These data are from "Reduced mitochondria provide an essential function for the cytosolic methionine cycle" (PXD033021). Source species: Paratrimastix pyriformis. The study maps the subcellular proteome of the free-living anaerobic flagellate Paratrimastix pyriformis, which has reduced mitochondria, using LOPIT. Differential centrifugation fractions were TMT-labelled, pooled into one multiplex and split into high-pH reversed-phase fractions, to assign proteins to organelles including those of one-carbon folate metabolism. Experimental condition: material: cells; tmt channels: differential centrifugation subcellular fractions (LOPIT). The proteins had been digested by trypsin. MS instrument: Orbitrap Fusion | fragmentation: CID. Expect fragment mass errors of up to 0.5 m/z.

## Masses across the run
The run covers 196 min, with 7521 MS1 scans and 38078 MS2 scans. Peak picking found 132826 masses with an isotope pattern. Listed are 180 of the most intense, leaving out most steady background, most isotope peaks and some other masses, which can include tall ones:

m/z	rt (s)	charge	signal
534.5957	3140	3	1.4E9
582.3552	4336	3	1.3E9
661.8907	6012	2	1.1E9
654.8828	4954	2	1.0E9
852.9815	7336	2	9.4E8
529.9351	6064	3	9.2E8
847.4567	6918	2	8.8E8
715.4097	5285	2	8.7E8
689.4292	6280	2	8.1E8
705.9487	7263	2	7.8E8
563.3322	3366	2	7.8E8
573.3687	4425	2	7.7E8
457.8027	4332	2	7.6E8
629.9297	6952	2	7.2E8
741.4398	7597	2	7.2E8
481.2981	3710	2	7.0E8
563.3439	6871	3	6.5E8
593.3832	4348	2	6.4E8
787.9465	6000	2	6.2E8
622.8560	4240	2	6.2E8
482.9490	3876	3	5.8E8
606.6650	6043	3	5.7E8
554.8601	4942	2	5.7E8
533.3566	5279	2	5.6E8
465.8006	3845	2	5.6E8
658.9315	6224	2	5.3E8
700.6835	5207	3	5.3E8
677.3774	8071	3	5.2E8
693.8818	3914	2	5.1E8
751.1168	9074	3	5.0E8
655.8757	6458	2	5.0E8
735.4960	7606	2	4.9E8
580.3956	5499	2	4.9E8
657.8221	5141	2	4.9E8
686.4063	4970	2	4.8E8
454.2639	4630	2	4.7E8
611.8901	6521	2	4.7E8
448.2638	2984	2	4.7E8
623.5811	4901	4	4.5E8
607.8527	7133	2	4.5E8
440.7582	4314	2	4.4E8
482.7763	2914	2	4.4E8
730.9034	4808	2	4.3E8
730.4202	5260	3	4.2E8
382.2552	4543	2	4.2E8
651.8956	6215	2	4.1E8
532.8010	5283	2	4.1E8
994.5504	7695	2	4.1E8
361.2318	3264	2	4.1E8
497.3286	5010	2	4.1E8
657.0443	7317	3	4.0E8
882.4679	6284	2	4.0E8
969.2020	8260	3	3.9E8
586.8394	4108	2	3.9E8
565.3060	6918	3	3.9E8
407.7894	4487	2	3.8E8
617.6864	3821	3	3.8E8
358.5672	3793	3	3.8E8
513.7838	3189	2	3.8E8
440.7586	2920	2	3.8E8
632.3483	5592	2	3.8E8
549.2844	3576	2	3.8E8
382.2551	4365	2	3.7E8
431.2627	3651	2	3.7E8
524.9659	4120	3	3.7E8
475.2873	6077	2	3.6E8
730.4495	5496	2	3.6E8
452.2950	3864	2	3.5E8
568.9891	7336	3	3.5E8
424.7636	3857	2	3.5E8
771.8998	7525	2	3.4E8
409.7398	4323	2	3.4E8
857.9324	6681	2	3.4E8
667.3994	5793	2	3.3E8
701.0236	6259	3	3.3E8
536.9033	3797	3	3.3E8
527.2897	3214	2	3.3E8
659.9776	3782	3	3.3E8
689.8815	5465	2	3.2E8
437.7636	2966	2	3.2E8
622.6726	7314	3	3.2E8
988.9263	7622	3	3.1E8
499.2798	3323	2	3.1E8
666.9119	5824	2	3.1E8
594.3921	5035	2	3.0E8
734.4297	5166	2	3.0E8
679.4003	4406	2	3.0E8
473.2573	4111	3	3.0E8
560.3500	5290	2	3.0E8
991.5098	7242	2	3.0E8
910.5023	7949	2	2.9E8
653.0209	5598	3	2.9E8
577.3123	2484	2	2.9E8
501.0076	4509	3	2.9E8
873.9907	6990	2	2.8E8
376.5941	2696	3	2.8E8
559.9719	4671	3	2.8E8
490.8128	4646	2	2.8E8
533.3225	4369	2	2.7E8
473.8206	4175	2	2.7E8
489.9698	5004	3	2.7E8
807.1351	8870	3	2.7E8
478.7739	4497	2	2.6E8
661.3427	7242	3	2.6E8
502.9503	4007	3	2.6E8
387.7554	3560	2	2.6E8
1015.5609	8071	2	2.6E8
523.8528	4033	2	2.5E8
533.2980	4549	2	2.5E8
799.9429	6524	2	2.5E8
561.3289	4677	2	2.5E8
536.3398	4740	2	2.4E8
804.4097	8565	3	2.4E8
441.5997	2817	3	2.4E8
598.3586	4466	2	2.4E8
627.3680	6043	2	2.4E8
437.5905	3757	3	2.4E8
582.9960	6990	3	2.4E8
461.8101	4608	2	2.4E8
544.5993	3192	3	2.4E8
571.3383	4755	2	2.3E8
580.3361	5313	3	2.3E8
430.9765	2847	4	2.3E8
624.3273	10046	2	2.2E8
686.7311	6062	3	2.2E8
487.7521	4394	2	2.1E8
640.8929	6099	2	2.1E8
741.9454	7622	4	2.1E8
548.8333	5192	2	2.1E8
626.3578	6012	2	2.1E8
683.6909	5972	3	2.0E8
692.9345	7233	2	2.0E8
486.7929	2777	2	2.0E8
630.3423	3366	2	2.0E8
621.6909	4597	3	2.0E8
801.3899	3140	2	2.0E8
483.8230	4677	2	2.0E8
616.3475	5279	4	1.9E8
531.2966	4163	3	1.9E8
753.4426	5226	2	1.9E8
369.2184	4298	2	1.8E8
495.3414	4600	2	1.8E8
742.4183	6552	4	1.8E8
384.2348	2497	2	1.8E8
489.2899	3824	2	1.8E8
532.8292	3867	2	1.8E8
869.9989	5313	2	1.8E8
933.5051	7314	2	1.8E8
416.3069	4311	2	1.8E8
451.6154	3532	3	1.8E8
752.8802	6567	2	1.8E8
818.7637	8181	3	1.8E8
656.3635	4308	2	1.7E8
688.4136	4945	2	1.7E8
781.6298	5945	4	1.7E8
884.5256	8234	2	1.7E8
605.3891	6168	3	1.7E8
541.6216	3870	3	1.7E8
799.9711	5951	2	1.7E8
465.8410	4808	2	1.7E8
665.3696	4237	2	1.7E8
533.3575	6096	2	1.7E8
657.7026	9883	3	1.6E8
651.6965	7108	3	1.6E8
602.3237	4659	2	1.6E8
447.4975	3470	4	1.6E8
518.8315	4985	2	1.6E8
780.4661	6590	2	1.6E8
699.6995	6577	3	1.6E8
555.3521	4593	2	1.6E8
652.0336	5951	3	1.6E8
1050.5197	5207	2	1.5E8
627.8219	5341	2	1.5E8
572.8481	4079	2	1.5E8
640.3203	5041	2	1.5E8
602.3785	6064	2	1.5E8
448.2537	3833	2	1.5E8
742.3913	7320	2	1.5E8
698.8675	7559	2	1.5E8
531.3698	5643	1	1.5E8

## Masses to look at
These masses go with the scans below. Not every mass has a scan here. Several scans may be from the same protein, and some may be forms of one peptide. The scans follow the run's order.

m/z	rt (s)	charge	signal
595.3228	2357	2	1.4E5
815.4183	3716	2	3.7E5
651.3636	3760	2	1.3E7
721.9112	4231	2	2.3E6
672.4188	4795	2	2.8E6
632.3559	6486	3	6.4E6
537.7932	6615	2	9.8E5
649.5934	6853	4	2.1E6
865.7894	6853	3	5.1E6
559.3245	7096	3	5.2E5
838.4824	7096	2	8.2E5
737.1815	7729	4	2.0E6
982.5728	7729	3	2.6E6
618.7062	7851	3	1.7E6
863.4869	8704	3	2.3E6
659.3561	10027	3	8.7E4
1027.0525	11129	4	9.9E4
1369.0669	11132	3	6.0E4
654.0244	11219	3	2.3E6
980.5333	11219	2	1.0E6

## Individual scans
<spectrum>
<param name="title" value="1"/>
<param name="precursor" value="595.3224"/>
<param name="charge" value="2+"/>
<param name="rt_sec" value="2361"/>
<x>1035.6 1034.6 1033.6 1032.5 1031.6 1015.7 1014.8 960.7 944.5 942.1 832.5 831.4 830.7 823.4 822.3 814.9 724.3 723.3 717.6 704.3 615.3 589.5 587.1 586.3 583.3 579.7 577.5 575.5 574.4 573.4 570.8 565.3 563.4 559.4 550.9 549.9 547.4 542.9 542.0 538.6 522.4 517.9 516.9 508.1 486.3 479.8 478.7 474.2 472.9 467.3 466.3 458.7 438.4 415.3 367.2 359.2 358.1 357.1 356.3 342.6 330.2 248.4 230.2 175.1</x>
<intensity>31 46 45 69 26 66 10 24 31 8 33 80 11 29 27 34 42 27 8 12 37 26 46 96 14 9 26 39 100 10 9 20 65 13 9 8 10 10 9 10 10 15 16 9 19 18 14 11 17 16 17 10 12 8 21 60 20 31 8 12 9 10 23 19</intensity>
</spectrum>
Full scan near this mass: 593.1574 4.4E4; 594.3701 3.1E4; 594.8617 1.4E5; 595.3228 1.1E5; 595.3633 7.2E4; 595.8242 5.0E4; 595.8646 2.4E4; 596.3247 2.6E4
Peaks accounted for:
y1 +R: 175.1
y3 +LA: 359.2
y6 +ESE: 704.3
b2 +[+229.1629]-QQ: 486.3
b3 +E: 615.3
b5 +SE: 831.4
b6 +L: 944.5
b7 +A: 1015.7
a1: 330.2
p-H2O++: 586.3
Possible identities:
1. [+229.1629]-QQESELAR - 99%
From: Kinesin family member 3A (PAPYR_2195, A0ABQ8UR05)

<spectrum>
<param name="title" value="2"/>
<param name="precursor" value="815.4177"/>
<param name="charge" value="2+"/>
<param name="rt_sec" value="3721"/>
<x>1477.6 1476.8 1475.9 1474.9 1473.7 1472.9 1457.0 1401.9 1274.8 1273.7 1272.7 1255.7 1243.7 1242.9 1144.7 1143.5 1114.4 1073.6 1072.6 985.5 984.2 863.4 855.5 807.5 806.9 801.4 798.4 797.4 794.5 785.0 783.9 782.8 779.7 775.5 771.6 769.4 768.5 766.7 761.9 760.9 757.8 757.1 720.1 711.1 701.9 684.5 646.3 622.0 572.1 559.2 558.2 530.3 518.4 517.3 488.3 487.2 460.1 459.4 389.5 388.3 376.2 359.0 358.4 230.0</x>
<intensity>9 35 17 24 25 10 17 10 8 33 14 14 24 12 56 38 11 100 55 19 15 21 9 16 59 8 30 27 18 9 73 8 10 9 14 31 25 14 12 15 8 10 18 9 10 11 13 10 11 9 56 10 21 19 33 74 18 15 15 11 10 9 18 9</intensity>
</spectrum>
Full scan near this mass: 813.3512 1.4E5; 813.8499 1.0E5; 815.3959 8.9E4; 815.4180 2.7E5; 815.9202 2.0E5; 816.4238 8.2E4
Peaks accounted for:
y4: 388.3
y5 +E: 517.3
y6 +E: 646.3
y7 +E: 775.5
y10 +PLS: 1072.6
y11 +A: 1143.5
y12 +E: 1272.7
b1 +[+229.1629]-Q: 358.4
b2 +E: 487.2
b3 +A: 558.2
b5 +PL: 768.5
b6 +S: 855.5
a2: 459.4
a3: 530.3
p-H2O++: 806.9
b2 isotope: 488.3
b3 isotope: 559.2
Possible identities:
1. [+229.1629]-QEAPLSEEEAAAR - 99%
From: Microfibrillar-associated protein 1 (PAPYR_4152, A0ABQ8UKL8)

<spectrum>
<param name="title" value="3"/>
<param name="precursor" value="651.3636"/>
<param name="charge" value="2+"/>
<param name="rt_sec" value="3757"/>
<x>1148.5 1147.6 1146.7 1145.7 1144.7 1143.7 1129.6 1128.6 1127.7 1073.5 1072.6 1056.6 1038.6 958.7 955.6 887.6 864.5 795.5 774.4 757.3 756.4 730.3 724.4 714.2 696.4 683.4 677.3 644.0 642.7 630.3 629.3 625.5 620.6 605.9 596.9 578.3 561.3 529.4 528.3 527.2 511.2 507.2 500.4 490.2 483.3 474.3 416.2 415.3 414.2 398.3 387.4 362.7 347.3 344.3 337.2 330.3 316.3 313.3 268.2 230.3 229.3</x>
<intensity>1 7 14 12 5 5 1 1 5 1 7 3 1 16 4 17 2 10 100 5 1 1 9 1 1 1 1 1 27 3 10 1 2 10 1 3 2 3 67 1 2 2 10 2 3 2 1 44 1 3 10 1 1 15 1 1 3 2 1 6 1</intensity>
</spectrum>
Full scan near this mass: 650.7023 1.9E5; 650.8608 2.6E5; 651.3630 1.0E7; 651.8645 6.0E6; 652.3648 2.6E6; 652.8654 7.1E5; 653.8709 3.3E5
Peaks accounted for:
y3 +TAR: 347.3
y5 +AC[+57.0215]: 578.3
y7 +PV: 774.4
y8 +I: 887.6
y9 +A: 958.7
b1 +[+229.1629]-N: 344.3
b2 +A: 415.3
b3 +I: 528.3
b5 +PV: 724.4
b6 +A: 795.5
b7 +C[+57.0215]: 955.6
b8 +T: 1056.6
b9 +A: 1127.7
y4-NH3: 490.2
y7-NH3: 757.3
b2-NH3: 398.3
b3-NH3: 511.2
a1: 316.3
a2: 387.4
a3: 500.4
p-H2O++: 642.7
b2 isotope: 416.2
b3 isotope: 529.4
b9 isotope: 1128.6
Possible identities:
1. [+229.1629]-NAIPVAC[+57.0215]TAR - 99%
From: Aminoacyl-histidine dipeptidase (PAPYR_5756, A0ABQ8UM35)

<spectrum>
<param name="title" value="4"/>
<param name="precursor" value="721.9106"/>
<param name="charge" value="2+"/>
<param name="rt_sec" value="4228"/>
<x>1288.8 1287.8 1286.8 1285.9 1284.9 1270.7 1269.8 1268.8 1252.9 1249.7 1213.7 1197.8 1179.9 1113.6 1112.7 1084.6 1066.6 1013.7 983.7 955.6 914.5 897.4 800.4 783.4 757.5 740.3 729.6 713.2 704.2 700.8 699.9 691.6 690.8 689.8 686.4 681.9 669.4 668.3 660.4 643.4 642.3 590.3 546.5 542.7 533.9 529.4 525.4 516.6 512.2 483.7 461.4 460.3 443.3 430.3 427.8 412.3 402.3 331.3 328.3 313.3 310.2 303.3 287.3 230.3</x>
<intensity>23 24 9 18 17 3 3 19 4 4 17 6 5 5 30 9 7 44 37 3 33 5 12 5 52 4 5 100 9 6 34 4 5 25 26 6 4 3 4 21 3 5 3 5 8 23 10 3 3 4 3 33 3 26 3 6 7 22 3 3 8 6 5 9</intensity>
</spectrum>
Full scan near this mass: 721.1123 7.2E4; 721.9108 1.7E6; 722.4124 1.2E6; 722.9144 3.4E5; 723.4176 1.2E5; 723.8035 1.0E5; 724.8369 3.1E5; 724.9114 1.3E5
Peaks accounted for:
y4: 460.3
y6 +PE: 686.4
y7 +N: 800.4
y8 +N: 914.5
y9 +V: 1013.7
y10 +V: 1112.7
b1 +[+229.1629]-T: 331.3
b2 +V: 430.3
b3 +V: 529.4
b4 +N: 643.4
b5 +N: 757.5
b7 +PE: 983.7
b8 +T: 1084.6
b9 +L: 1197.8
b10 +A: 1268.8
y4-NH3: 443.3
y6-NH3: 669.4
y7-NH3: 783.4
y8-NH3: 897.4
b2-H2O: 412.3
b8-H2O: 1066.6
a1: 303.3
a2: 402.3
a5: 729.6
a7: 955.6
p-H2O++: 713.2
y4 isotope: 461.4
y10 isotope: 1113.6
b10 isotope: 1269.8
Possible identities:
1. [+229.1629]-TVVNNPETLAR - 99%
From: Nitroreductase domain-containing protein (PAPYR_6987, A0ABQ8UE01)

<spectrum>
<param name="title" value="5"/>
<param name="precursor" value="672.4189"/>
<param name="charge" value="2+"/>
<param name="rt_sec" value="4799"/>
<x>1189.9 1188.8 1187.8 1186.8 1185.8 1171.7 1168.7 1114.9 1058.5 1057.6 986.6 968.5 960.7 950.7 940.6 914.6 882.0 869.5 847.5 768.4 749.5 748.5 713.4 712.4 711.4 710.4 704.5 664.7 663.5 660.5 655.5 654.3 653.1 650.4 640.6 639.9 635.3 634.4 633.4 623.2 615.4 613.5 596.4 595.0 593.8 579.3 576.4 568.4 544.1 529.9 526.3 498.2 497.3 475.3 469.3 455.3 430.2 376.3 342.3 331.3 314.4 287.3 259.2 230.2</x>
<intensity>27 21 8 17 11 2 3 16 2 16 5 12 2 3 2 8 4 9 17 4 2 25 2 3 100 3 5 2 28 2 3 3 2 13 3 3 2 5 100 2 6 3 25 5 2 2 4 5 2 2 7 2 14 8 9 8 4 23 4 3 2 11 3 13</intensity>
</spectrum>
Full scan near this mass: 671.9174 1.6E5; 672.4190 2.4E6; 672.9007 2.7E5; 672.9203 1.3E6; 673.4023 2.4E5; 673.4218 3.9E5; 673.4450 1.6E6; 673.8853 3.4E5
Peaks accounted for:
y1 +K[+229.1629]: 376.3
y2 +V: 475.3
y3 +T: 576.4
y4 +G: 633.4
y5 +D: 748.5
y6 +V: 847.5
y8 +PI: 1057.6
b1 +[+229.1629]-G: 287.3
b3 +PI: 497.3
b4 +V: 596.4
b5 +D: 711.4
b6 +G: 768.4
b7 +T: 869.5
b8 +V: 968.5
y4-H2O: 615.4
b8-H2O: 950.7
a1: 259.2
a3: 469.3
a4: 568.4
p-H2O++: 663.5
b3 isotope: 498.2
y4 isotope: 634.4
b5 isotope: 712.4
y5 isotope: 749.5
y8 isotope: 1058.5
Possible identities:
1. [+229.1629]-GPIVDGTVK[+229.1629] - 99%
From: NYN domain-containing protein (PAPYR_2716, A0ABQ8UR02)

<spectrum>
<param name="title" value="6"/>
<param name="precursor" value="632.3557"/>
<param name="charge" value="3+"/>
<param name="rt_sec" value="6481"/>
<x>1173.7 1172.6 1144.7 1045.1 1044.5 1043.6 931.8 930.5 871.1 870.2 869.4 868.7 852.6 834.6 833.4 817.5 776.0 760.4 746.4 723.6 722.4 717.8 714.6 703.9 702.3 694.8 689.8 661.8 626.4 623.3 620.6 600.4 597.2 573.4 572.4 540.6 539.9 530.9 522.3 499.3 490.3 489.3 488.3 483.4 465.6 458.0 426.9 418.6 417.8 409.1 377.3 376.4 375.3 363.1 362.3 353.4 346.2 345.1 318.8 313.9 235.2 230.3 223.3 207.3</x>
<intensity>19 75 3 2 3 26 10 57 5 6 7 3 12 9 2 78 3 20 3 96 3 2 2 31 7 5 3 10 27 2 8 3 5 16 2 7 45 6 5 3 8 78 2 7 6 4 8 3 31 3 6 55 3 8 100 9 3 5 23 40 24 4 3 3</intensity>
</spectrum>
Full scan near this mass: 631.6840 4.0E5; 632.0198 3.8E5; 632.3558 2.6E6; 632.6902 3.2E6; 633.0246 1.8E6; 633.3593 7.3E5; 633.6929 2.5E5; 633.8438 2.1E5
Peaks accounted for:
y1 +K[+229.1629]: 376.4
y2 +L: 489.3
y3++ +H: 313.9
y4 +P: 723.6
y4++: 362.3
y5 +E: 852.6
y5++: 426.9
y6++ +I: 483.4
y7++ +L: 539.9
y9++ +ED: 661.8
y11++ +LD: 776.0
b3 +[+229.1629]-DLD: 573.4
b4 +E: 702.3
b5 +D: 817.5
b6 +L: 930.5
b7 +I: 1043.6
b8 +E: 1172.6
b10++ +PH: 703.9
b11++ +L: 760.4
y5-H2O: 834.6
y7-H2O++: 530.9
y1 isotope: 377.3
y2 isotope: 490.3
b7 isotope: 1044.5
b8 isotope: 1173.7
Possible identities:
1. [+229.1629]-DLDEDLIEPHLK[+229.1629] - 99%
From: Deoxyribonuclease II family protein (PAPYR_2179, A0ABQ8UXV4)

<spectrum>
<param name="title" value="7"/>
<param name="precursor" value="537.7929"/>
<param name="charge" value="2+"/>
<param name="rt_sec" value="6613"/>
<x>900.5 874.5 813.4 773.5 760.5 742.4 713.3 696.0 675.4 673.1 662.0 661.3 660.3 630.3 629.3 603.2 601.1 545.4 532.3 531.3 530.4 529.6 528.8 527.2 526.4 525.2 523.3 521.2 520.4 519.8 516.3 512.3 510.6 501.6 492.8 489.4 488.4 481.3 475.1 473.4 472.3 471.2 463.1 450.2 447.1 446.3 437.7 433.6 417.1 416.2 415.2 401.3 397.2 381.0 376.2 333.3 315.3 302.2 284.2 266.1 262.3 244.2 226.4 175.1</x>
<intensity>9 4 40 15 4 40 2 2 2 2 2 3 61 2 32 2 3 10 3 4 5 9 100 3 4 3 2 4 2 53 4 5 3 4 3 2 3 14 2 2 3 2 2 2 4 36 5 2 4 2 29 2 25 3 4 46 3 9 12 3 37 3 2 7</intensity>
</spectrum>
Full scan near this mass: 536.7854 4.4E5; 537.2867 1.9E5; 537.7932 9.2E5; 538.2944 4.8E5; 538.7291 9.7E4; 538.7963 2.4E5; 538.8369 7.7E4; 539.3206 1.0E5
Peaks accounted for:
y1 +R: 175.1
y2 +S: 262.3
y3 +A: 333.3
y4 +I: 446.3
y5 +V: 545.4
y6 +D: 660.3
y7 +L: 773.5
y8 +T: 874.5
y8++: 437.7
y9++ +S: 481.3
b3 +[+42.0106]-AST: 302.2
b4 +L: 415.2
b6 +DV: 629.3
b7 +I: 742.4
b8 +A: 813.4
b9 +S: 900.5
y2-H2O: 244.2
y3-H2O: 315.3
b3-H2O: 284.2
b4-H2O: 397.2
b5-H2O: 512.3
p-H2O++: 528.8
b4 isotope: 416.2
y4 isotope: 447.1
b6 isotope: 630.3
y6 isotope: 661.3
Possible identities:
1. [+42.0106]-ASTLDVIASR - 99%
From: Nitroreductase domain-containing protein (PAPYR_6987, A0ABQ8UE01)

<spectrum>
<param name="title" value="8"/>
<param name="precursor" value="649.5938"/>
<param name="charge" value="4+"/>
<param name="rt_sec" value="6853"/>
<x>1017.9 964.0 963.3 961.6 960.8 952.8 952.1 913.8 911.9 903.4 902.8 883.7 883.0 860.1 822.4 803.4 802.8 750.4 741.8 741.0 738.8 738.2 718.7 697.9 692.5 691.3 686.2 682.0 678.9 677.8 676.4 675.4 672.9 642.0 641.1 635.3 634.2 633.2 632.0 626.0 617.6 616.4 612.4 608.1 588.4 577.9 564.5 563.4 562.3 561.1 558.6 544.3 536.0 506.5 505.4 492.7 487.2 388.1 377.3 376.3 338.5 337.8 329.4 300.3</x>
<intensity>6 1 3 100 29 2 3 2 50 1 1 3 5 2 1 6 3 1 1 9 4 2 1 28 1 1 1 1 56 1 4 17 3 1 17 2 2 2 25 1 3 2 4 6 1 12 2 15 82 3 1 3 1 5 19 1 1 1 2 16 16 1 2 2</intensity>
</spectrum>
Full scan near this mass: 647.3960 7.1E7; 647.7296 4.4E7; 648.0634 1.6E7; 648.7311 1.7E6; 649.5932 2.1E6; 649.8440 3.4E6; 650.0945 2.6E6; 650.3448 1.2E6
Peaks accounted for:
y1 +K[+229.1629]: 376.3
y2 +E: 505.4
y3 +G: 562.3
y4 +I: 675.4
y4++: 338.5
b13++: 883.0
b15++ +GV: 960.8
y3-H2O: 544.3
b15-H2O++: 952.1
y1 isotope: 377.3
y2 isotope: 506.5
y3 isotope: 563.4
y4 isotope: 676.4
Possible identities:
1. [+229.1629]-EYEVYAIHAGLEC[+57.0215]GVIGEK[+229.1629] - 99%
From: Aminoacyl-histidine dipeptidase (PAPYR_5756, A0ABQ8UM35)

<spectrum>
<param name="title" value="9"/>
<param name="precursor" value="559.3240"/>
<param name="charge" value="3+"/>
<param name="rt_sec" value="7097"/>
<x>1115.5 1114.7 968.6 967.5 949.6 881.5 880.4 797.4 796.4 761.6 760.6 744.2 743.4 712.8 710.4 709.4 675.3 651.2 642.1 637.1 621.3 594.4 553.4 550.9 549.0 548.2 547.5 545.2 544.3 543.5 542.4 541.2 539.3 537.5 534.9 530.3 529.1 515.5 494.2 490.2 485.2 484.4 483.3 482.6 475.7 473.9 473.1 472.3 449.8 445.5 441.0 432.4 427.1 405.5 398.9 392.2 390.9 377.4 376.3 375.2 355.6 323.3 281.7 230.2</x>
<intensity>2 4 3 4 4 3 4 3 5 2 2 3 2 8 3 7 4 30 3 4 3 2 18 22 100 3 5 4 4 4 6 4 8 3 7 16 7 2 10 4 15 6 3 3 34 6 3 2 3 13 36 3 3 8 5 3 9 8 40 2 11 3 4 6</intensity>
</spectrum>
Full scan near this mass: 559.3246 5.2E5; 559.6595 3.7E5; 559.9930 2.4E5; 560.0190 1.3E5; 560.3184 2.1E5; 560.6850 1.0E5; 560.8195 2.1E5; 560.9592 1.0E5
Peaks accounted for:
y1 +K[+229.1629]: 376.3
y3 +FW: 709.4
y3++: 355.6
y4 +S: 796.4
b2 +[+229.1629]-SQ: 445.5
b6++: 405.5
b7++ +A: 441.0
b8 +S: 967.5
b8++: 484.4
b9 +F: 1114.7
b10++ +W: 651.2
y8-H2O++: 550.9
b8-H2O++: 475.7
b9-H2O++: 549.0
a3: 530.3
p-H2O+++: 553.4
y1 isotope: 377.4
y3 isotope: 710.4
b8 isotope: 968.6
b9 isotope: 1115.5
Possible identities:
1. [+229.1629]-SQLPGPASFWK[+229.1629] - 99%
From: Aminoacyl-histidine dipeptidase (PAPYR_5756, A0ABQ8UM35)

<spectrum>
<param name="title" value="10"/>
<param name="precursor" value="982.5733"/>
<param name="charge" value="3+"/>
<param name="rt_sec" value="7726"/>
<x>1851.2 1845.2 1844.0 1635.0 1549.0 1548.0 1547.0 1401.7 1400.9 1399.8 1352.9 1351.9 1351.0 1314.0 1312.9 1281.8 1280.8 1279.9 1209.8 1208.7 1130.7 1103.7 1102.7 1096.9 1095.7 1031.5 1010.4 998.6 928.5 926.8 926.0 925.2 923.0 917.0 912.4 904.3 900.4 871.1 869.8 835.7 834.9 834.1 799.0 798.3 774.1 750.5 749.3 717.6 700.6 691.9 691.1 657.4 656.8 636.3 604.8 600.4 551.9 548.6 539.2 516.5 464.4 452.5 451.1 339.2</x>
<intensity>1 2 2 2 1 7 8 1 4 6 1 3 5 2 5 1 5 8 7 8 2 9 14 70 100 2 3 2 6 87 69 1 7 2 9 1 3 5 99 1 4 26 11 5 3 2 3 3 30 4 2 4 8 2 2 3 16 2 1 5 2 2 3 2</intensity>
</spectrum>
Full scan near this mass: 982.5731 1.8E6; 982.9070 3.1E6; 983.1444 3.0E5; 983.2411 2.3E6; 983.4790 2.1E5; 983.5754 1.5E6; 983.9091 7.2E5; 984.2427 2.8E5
Peaks accounted for:
y7: 717.6
y10 +APL: 998.6
y11 +P: 1095.7
y12 +L: 1208.7
y13 +A: 1279.9
y14 +A: 1351.0
y16 +PV: 1547.0
y16++: 774.1
y19++ +PIS: 923.0
b5++: 451.1
b6 +M: 1031.5
b6++: 516.5
b7 +A: 1102.7
b7++: 551.9
b8++ +P: 600.4
b9 +I: 1312.9
b9++: 656.8
b10 +S: 1399.8
b10++: 700.6
b11++ +P: 749.3
b13++ +VA: 834.1
b14++ +A: 869.8
b15 +L: 1851.2
b15++: 926.0
b17++ +PA: 1010.4
y11 isotope: 1096.9
b7 isotope: 1103.7
y12 isotope: 1209.8
y13 isotope: 1280.8
b9 isotope: 1314.0
y14 isotope: 1351.9
b10 isotope: 1400.9
y16 isotope: 1548.0
Possible identities:
1. [+229.1629]-K[+229.1629]GAANMAPISPVAALPAPLSAEAALR - 99%
From: Aminoacyl-histidine dipeptidase (PAPYR_5756, A0ABQ8UM35)

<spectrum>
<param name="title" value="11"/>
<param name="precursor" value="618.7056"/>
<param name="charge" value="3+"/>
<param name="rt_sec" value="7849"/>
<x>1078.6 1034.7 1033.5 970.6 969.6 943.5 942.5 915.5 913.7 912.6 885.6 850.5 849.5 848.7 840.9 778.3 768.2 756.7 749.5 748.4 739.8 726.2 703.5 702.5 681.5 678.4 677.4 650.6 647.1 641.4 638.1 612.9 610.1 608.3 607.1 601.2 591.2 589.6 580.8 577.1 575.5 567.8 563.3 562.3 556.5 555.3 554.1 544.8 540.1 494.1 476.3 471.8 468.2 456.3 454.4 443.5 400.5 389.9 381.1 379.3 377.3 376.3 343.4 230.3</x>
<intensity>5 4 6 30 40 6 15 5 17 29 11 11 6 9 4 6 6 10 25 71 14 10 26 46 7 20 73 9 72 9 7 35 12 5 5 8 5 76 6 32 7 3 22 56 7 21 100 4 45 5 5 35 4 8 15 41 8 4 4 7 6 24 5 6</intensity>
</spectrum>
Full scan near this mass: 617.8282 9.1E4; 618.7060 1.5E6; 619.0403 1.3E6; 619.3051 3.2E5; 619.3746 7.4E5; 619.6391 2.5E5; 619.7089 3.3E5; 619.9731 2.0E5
Peaks accounted for:
y1 +K[+229.1629]: 376.3
y2 +W: 562.3
y3 +D: 677.4
y4 +A: 748.4
y5 +H: 885.6
y5++: 443.5
y6 +G: 942.5
y6++: 471.8
y8++ +PI: 577.1
y9++ +F: 650.6
y11++ +LV: 756.7
b2 +[+229.1629]-LL: 456.3
b3 +V: 555.3
b4 +F: 702.5
b6 +PI: 912.6
b7 +G: 969.6
b8++ +H: 554.1
b9++ +A: 589.6
b10++ +D: 647.1
b11++ +W: 739.8
y8-H2O++: 567.8
y9-H2O++: 641.4
b7-H2O++: 476.3
b8-H2O++: 544.8
p-H2O+++: 612.9
y1 isotope: 377.3
b3 isotope: 556.5
y2 isotope: 563.3
y3 isotope: 678.4
b4 isotope: 703.5
y4 isotope: 749.5
b6 isotope: 913.7
y6 isotope: 943.5
b7 isotope: 970.6
Possible identities:
1. [+229.1629]-LLVFPIGHADWK[+229.1629] - 99%
From: Protein YIF1 (PAPYR_3944, A0ABQ8UNL5)

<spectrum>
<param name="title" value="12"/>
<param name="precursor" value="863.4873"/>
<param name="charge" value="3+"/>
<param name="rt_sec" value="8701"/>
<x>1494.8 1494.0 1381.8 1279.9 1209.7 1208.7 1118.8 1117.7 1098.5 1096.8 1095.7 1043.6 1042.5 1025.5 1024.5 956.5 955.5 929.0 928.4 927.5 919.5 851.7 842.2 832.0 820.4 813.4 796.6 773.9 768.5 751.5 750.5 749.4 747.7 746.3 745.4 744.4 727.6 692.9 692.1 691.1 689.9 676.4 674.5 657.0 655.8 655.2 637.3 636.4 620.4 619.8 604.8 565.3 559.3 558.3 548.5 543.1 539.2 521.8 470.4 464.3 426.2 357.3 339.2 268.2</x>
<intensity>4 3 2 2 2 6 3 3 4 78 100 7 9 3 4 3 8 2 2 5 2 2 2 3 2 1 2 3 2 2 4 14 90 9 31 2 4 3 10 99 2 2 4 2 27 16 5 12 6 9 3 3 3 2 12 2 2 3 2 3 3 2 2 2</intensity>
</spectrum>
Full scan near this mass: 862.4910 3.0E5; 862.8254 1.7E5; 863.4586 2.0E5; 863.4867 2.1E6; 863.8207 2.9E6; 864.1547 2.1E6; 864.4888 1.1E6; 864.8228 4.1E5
Compared with scan 10, this peptide measures about 357.26 Da lighter. Recurring here: scan 10's y11, y12 and y16++. Moved by the same mass, divided by the ion's charge: scan 10's b6 to 674.5 (b5 here), b7 to 745.4 (b6 here), b9 to 955.5 (b8 here), b10 to 1042.5 (b9 here), b13++ to 655.8 (b12++ here).
Peaks accounted for:
y5: 559.3
y9++: 464.3
y11 +PA: 1095.7
y11++: 548.5
y12 +L: 1208.7
y12++: 604.8
y16++: 773.9
b5: 674.5
b6 +A: 745.4
b8 +PI: 955.5
b9 +S: 1042.5
b11++ +PV: 619.8
b12++ +A: 655.8
b13++ +A: 691.1
b14 +L: 1494.0
b14++: 747.7
b9-H2O: 1024.5
b6 isotope: 746.3
b8 isotope: 956.5
b9 isotope: 1043.6
y11 isotope: 1096.8
y12 isotope: 1209.7
b14 isotope: 1494.8
Possible identities:
1. [+229.1629]-GAANMAPISPVAALPAPLSAEAALR - 90%
From: Aminoacyl-histidine dipeptidase (PAPYR_5756, A0ABQ8UM35)

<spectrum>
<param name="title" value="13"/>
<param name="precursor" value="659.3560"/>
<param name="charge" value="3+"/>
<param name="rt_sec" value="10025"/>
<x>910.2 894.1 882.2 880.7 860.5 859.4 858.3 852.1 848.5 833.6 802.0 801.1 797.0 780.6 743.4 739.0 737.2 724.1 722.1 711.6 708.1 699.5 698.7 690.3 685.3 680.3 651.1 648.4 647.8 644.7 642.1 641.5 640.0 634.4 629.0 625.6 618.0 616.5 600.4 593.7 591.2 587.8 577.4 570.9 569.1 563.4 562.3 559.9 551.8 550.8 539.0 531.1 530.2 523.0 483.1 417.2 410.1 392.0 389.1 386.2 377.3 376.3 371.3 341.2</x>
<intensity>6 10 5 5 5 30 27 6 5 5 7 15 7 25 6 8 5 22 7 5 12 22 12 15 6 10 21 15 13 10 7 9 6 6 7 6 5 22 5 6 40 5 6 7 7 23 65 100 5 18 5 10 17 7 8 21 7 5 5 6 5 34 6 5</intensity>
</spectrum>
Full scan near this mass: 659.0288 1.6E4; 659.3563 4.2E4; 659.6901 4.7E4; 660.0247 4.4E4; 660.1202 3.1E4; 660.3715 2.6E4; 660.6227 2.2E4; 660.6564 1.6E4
Against scan 9, the neutral mass is about 300.10 Da heavier. Recurring here: scan 9's y1. Moved by the same mass, divided by the ion's charge: that scan's b7++ to 591.2 (b11++ here), b10++ to 801.1 (b14++ here).
Peaks accounted for:
y1 +K[+229.1629]: 376.3
y2 +W: 562.3
y8++: 559.9
y9++ +L: 616.5
y10++ +Q: 680.3
y11++ +S: 724.1
y12++ +L: 780.6
y14++ +QV: 894.1
b3 +[+42.0106]-M[+15.9949]QV: 417.2
b4 +L: 530.2
b11++: 591.2
b13++ +SF: 708.1
b14++ +W: 801.1
y8-H2O++: 550.8
y1 isotope: 377.3
y2 isotope: 563.4
Possible identities:
1. [+42.0106]-M[+15.9949]QVLSQLPGPASFWK[+229.1629] - 99%
From: Aminoacyl-histidine dipeptidase (PAPYR_5756, A0ABQ8UM35)

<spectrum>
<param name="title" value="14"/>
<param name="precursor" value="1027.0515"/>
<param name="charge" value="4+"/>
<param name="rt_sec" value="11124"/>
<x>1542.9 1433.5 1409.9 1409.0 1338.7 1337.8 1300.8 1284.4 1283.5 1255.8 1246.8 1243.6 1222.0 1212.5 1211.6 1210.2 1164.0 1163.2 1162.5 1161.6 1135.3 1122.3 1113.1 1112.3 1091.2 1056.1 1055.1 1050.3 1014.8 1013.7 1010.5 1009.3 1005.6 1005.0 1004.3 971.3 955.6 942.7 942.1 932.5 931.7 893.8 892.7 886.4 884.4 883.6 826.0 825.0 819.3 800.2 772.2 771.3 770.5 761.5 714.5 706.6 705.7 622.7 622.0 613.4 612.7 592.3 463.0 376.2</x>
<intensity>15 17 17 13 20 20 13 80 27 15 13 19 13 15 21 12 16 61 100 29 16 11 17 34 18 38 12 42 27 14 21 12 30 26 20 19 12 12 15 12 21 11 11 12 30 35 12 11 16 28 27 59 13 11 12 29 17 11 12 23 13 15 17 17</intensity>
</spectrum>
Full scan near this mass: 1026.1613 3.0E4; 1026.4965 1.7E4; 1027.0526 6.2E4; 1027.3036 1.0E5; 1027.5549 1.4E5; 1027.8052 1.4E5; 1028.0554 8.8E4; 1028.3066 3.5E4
Peaks accounted for:
y1 +K[+229.1629]: 376.2
y3 +ES: 592.3
y4 +N: 706.6
y5 +I: 819.3
y16++: 1055.1
y17++ +N: 1112.3
y18++ +V: 1161.6
y19++ +V: 1211.6
y21++ +GS: 1283.5
b5: 771.3
b7 +LS: 971.3
b17++: 942.1
b8-H2O: 1010.5
b21-H2O++: 1162.5
b5 isotope: 772.2
Possible identities:
1. [+229.1629]-SPLDELSGTIGQIGSVVNTPFVQQYGQQLINESK[+229.1629] - 99%
From: Protein YIF1 (PAPYR_3944, A0ABQ8UNL5)

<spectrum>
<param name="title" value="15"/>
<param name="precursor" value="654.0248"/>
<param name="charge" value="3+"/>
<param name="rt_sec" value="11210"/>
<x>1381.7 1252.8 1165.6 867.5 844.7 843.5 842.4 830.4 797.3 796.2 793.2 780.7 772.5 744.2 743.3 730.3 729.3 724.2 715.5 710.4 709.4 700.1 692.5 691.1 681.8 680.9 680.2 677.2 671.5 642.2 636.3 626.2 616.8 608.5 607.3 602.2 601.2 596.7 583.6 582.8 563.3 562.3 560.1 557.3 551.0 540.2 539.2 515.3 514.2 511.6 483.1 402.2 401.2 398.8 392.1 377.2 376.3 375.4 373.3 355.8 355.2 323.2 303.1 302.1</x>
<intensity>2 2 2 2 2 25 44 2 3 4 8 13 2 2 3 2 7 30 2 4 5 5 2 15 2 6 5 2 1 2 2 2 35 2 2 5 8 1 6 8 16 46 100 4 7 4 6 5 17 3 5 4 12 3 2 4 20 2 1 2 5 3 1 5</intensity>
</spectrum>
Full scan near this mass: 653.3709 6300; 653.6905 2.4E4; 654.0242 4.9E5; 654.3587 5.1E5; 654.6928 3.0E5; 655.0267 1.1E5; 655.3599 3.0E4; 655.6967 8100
Compared with scan 13, the neutral mass is about 15.99 Da lighter. Recurring here: that scan's y1, y2, y8++, y9++, y11++ and y12++. Shifted by that mass, divided by the ion's charge: scan 13's b3 to 401.2, b4 to 514.2, b11++ to 582.8, b13++ to 700.1.
Peaks accounted for:
y1 +K[+229.1629]: 376.3
y2 +W: 562.3
y3 +F: 709.4
y3++: 355.2
y4++ +S: 398.8
y5 +A: 867.5
y8++ +PGP: 560.1
y9++ +L: 616.8
y10++ +Q: 680.9
y11++ +S: 724.2
y12++ +L: 780.7
y13++ +V: 830.4
b2 +[+42.0106]-MQ: 302.1
b3 +V: 401.2
b4 +L: 514.2
b5 +S: 601.2
b6 +Q: 729.3
b7 +L: 842.4
b11++: 582.8
b13++ +SF: 700.1
b13-H2O++: 691.1
y1 isotope: 377.2
b3 isotope: 402.2
b4 isotope: 515.3
y2 isotope: 563.3
b6 isotope: 730.3
b7 isotope: 843.5
Possible identities:
1. [+42.0106]-MQVLSQLPGPASFWK[+229.1629] - 99%
From: Aminoacyl-histidine dipeptidase (PAPYR_5756, A0ABQ8UM35)

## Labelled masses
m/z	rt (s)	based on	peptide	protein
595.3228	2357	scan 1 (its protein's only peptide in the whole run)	[+229.1629]-QQESELAR	Kinesin family member 3A (A0ABQ8UR05) (rests on one peptide)
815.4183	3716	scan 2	[+229.1629]-QEAPLSEEEAAAR	Microfibrillar-associated protein 1 (A0ABQ8UKL8)
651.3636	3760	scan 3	[+229.1629]-NAIPVAC[+57.0215]TAR	Aminoacyl-histidine dipeptidase (A0ABQ8UM35)
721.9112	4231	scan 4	[+229.1629]-TVVNNPETLAR	Nitroreductase domain-containing protein (A0ABQ8UE01)
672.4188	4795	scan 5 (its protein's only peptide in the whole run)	[+229.1629]-GPIVDGTVK[+229.1629]	NYN domain-containing protein (A0ABQ8UR02) (rests on one peptide)
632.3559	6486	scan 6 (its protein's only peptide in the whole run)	[+229.1629]-DLDEDLIEPHLK[+229.1629]	Deoxyribonuclease II family protein (A0ABQ8UXV4) (rests on one peptide)
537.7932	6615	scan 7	[+42.0106]-ASTLDVIASR	Nitroreductase domain-containing protein (A0ABQ8UE01)
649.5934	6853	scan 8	[+229.1629]-EYEVYAIHAGLEC[+57.0215]GVIGEK[+229.1629]	Aminoacyl-histidine dipeptidase (A0ABQ8UM35)
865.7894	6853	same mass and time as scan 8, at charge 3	[+229.1629]-EYEVYAIHAGLEC[+57.0215]GVIGEK[+229.1629]	Aminoacyl-histidine dipeptidase (A0ABQ8UM35)
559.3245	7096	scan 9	[+229.1629]-SQLPGPASFWK[+229.1629]	Aminoacyl-histidine dipeptidase (A0ABQ8UM35)
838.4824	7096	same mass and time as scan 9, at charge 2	[+229.1629]-SQLPGPASFWK[+229.1629]	Aminoacyl-histidine dipeptidase (A0ABQ8UM35)
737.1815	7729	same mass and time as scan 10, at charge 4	[+229.1629]-K[+229.1629]GAANMAPISPVAALPAPLSAEAALR	Aminoacyl-histidine dipeptidase (A0ABQ8UM35)
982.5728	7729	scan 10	[+229.1629]-K[+229.1629]GAANMAPISPVAALPAPLSAEAALR	Aminoacyl-histidine dipeptidase (A0ABQ8UM35)
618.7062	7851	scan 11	[+229.1629]-LLVFPIGHADWK[+229.1629]	Protein YIF1 (A0ABQ8UNL5)
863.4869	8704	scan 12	[+229.1629]-GAANMAPISPVAALPAPLSAEAALR	Aminoacyl-histidine dipeptidase (A0ABQ8UM35)
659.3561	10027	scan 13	[+42.0106]-M[+15.9949]QVLSQLPGPASFWK[+229.1629]	Aminoacyl-histidine dipeptidase (A0ABQ8UM35)
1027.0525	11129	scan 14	[+229.1629]-SPLDELSGTIGQIGSVVNTPFVQQYGQQLINESK[+229.1629]	Protein YIF1 (A0ABQ8UNL5)
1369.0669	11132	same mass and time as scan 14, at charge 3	[+229.1629]-SPLDELSGTIGQIGSVVNTPFVQQYGQQLINESK[+229.1629]	Protein YIF1 (A0ABQ8UNL5)
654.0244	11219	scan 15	[+42.0106]-MQVLSQLPGPASFWK[+229.1629]	Aminoacyl-histidine dipeptidase (A0ABQ8UM35)
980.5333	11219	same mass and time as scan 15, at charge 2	[+42.0106]-MQVLSQLPGPASFWK[+229.1629]	Aminoacyl-histidine dipeptidase (A0ABQ8UM35)

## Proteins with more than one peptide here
- Scans 3, 8, 9, 10, 12, 13 and 15: 6 peptides of Aminoacyl-histidine dipeptidase (PAPYR_5756, A0ABQ8UM35). These scans cover residues 1-15, 300-309, 367-392 and 502-520 of its 563 residues.
- Scans 4 and 7: 2 peptides of Nitroreductase domain-containing protein (PAPYR_6987, A0ABQ8UE01). These scans cover residues 2-11 and 49-59 of its 162 residues.
- Scans 11 and 14: 2 peptides of Protein YIF1 (PAPYR_3944, A0ABQ8UNL5). These scans cover residues 44-77 and 106-117 of its 295 residues.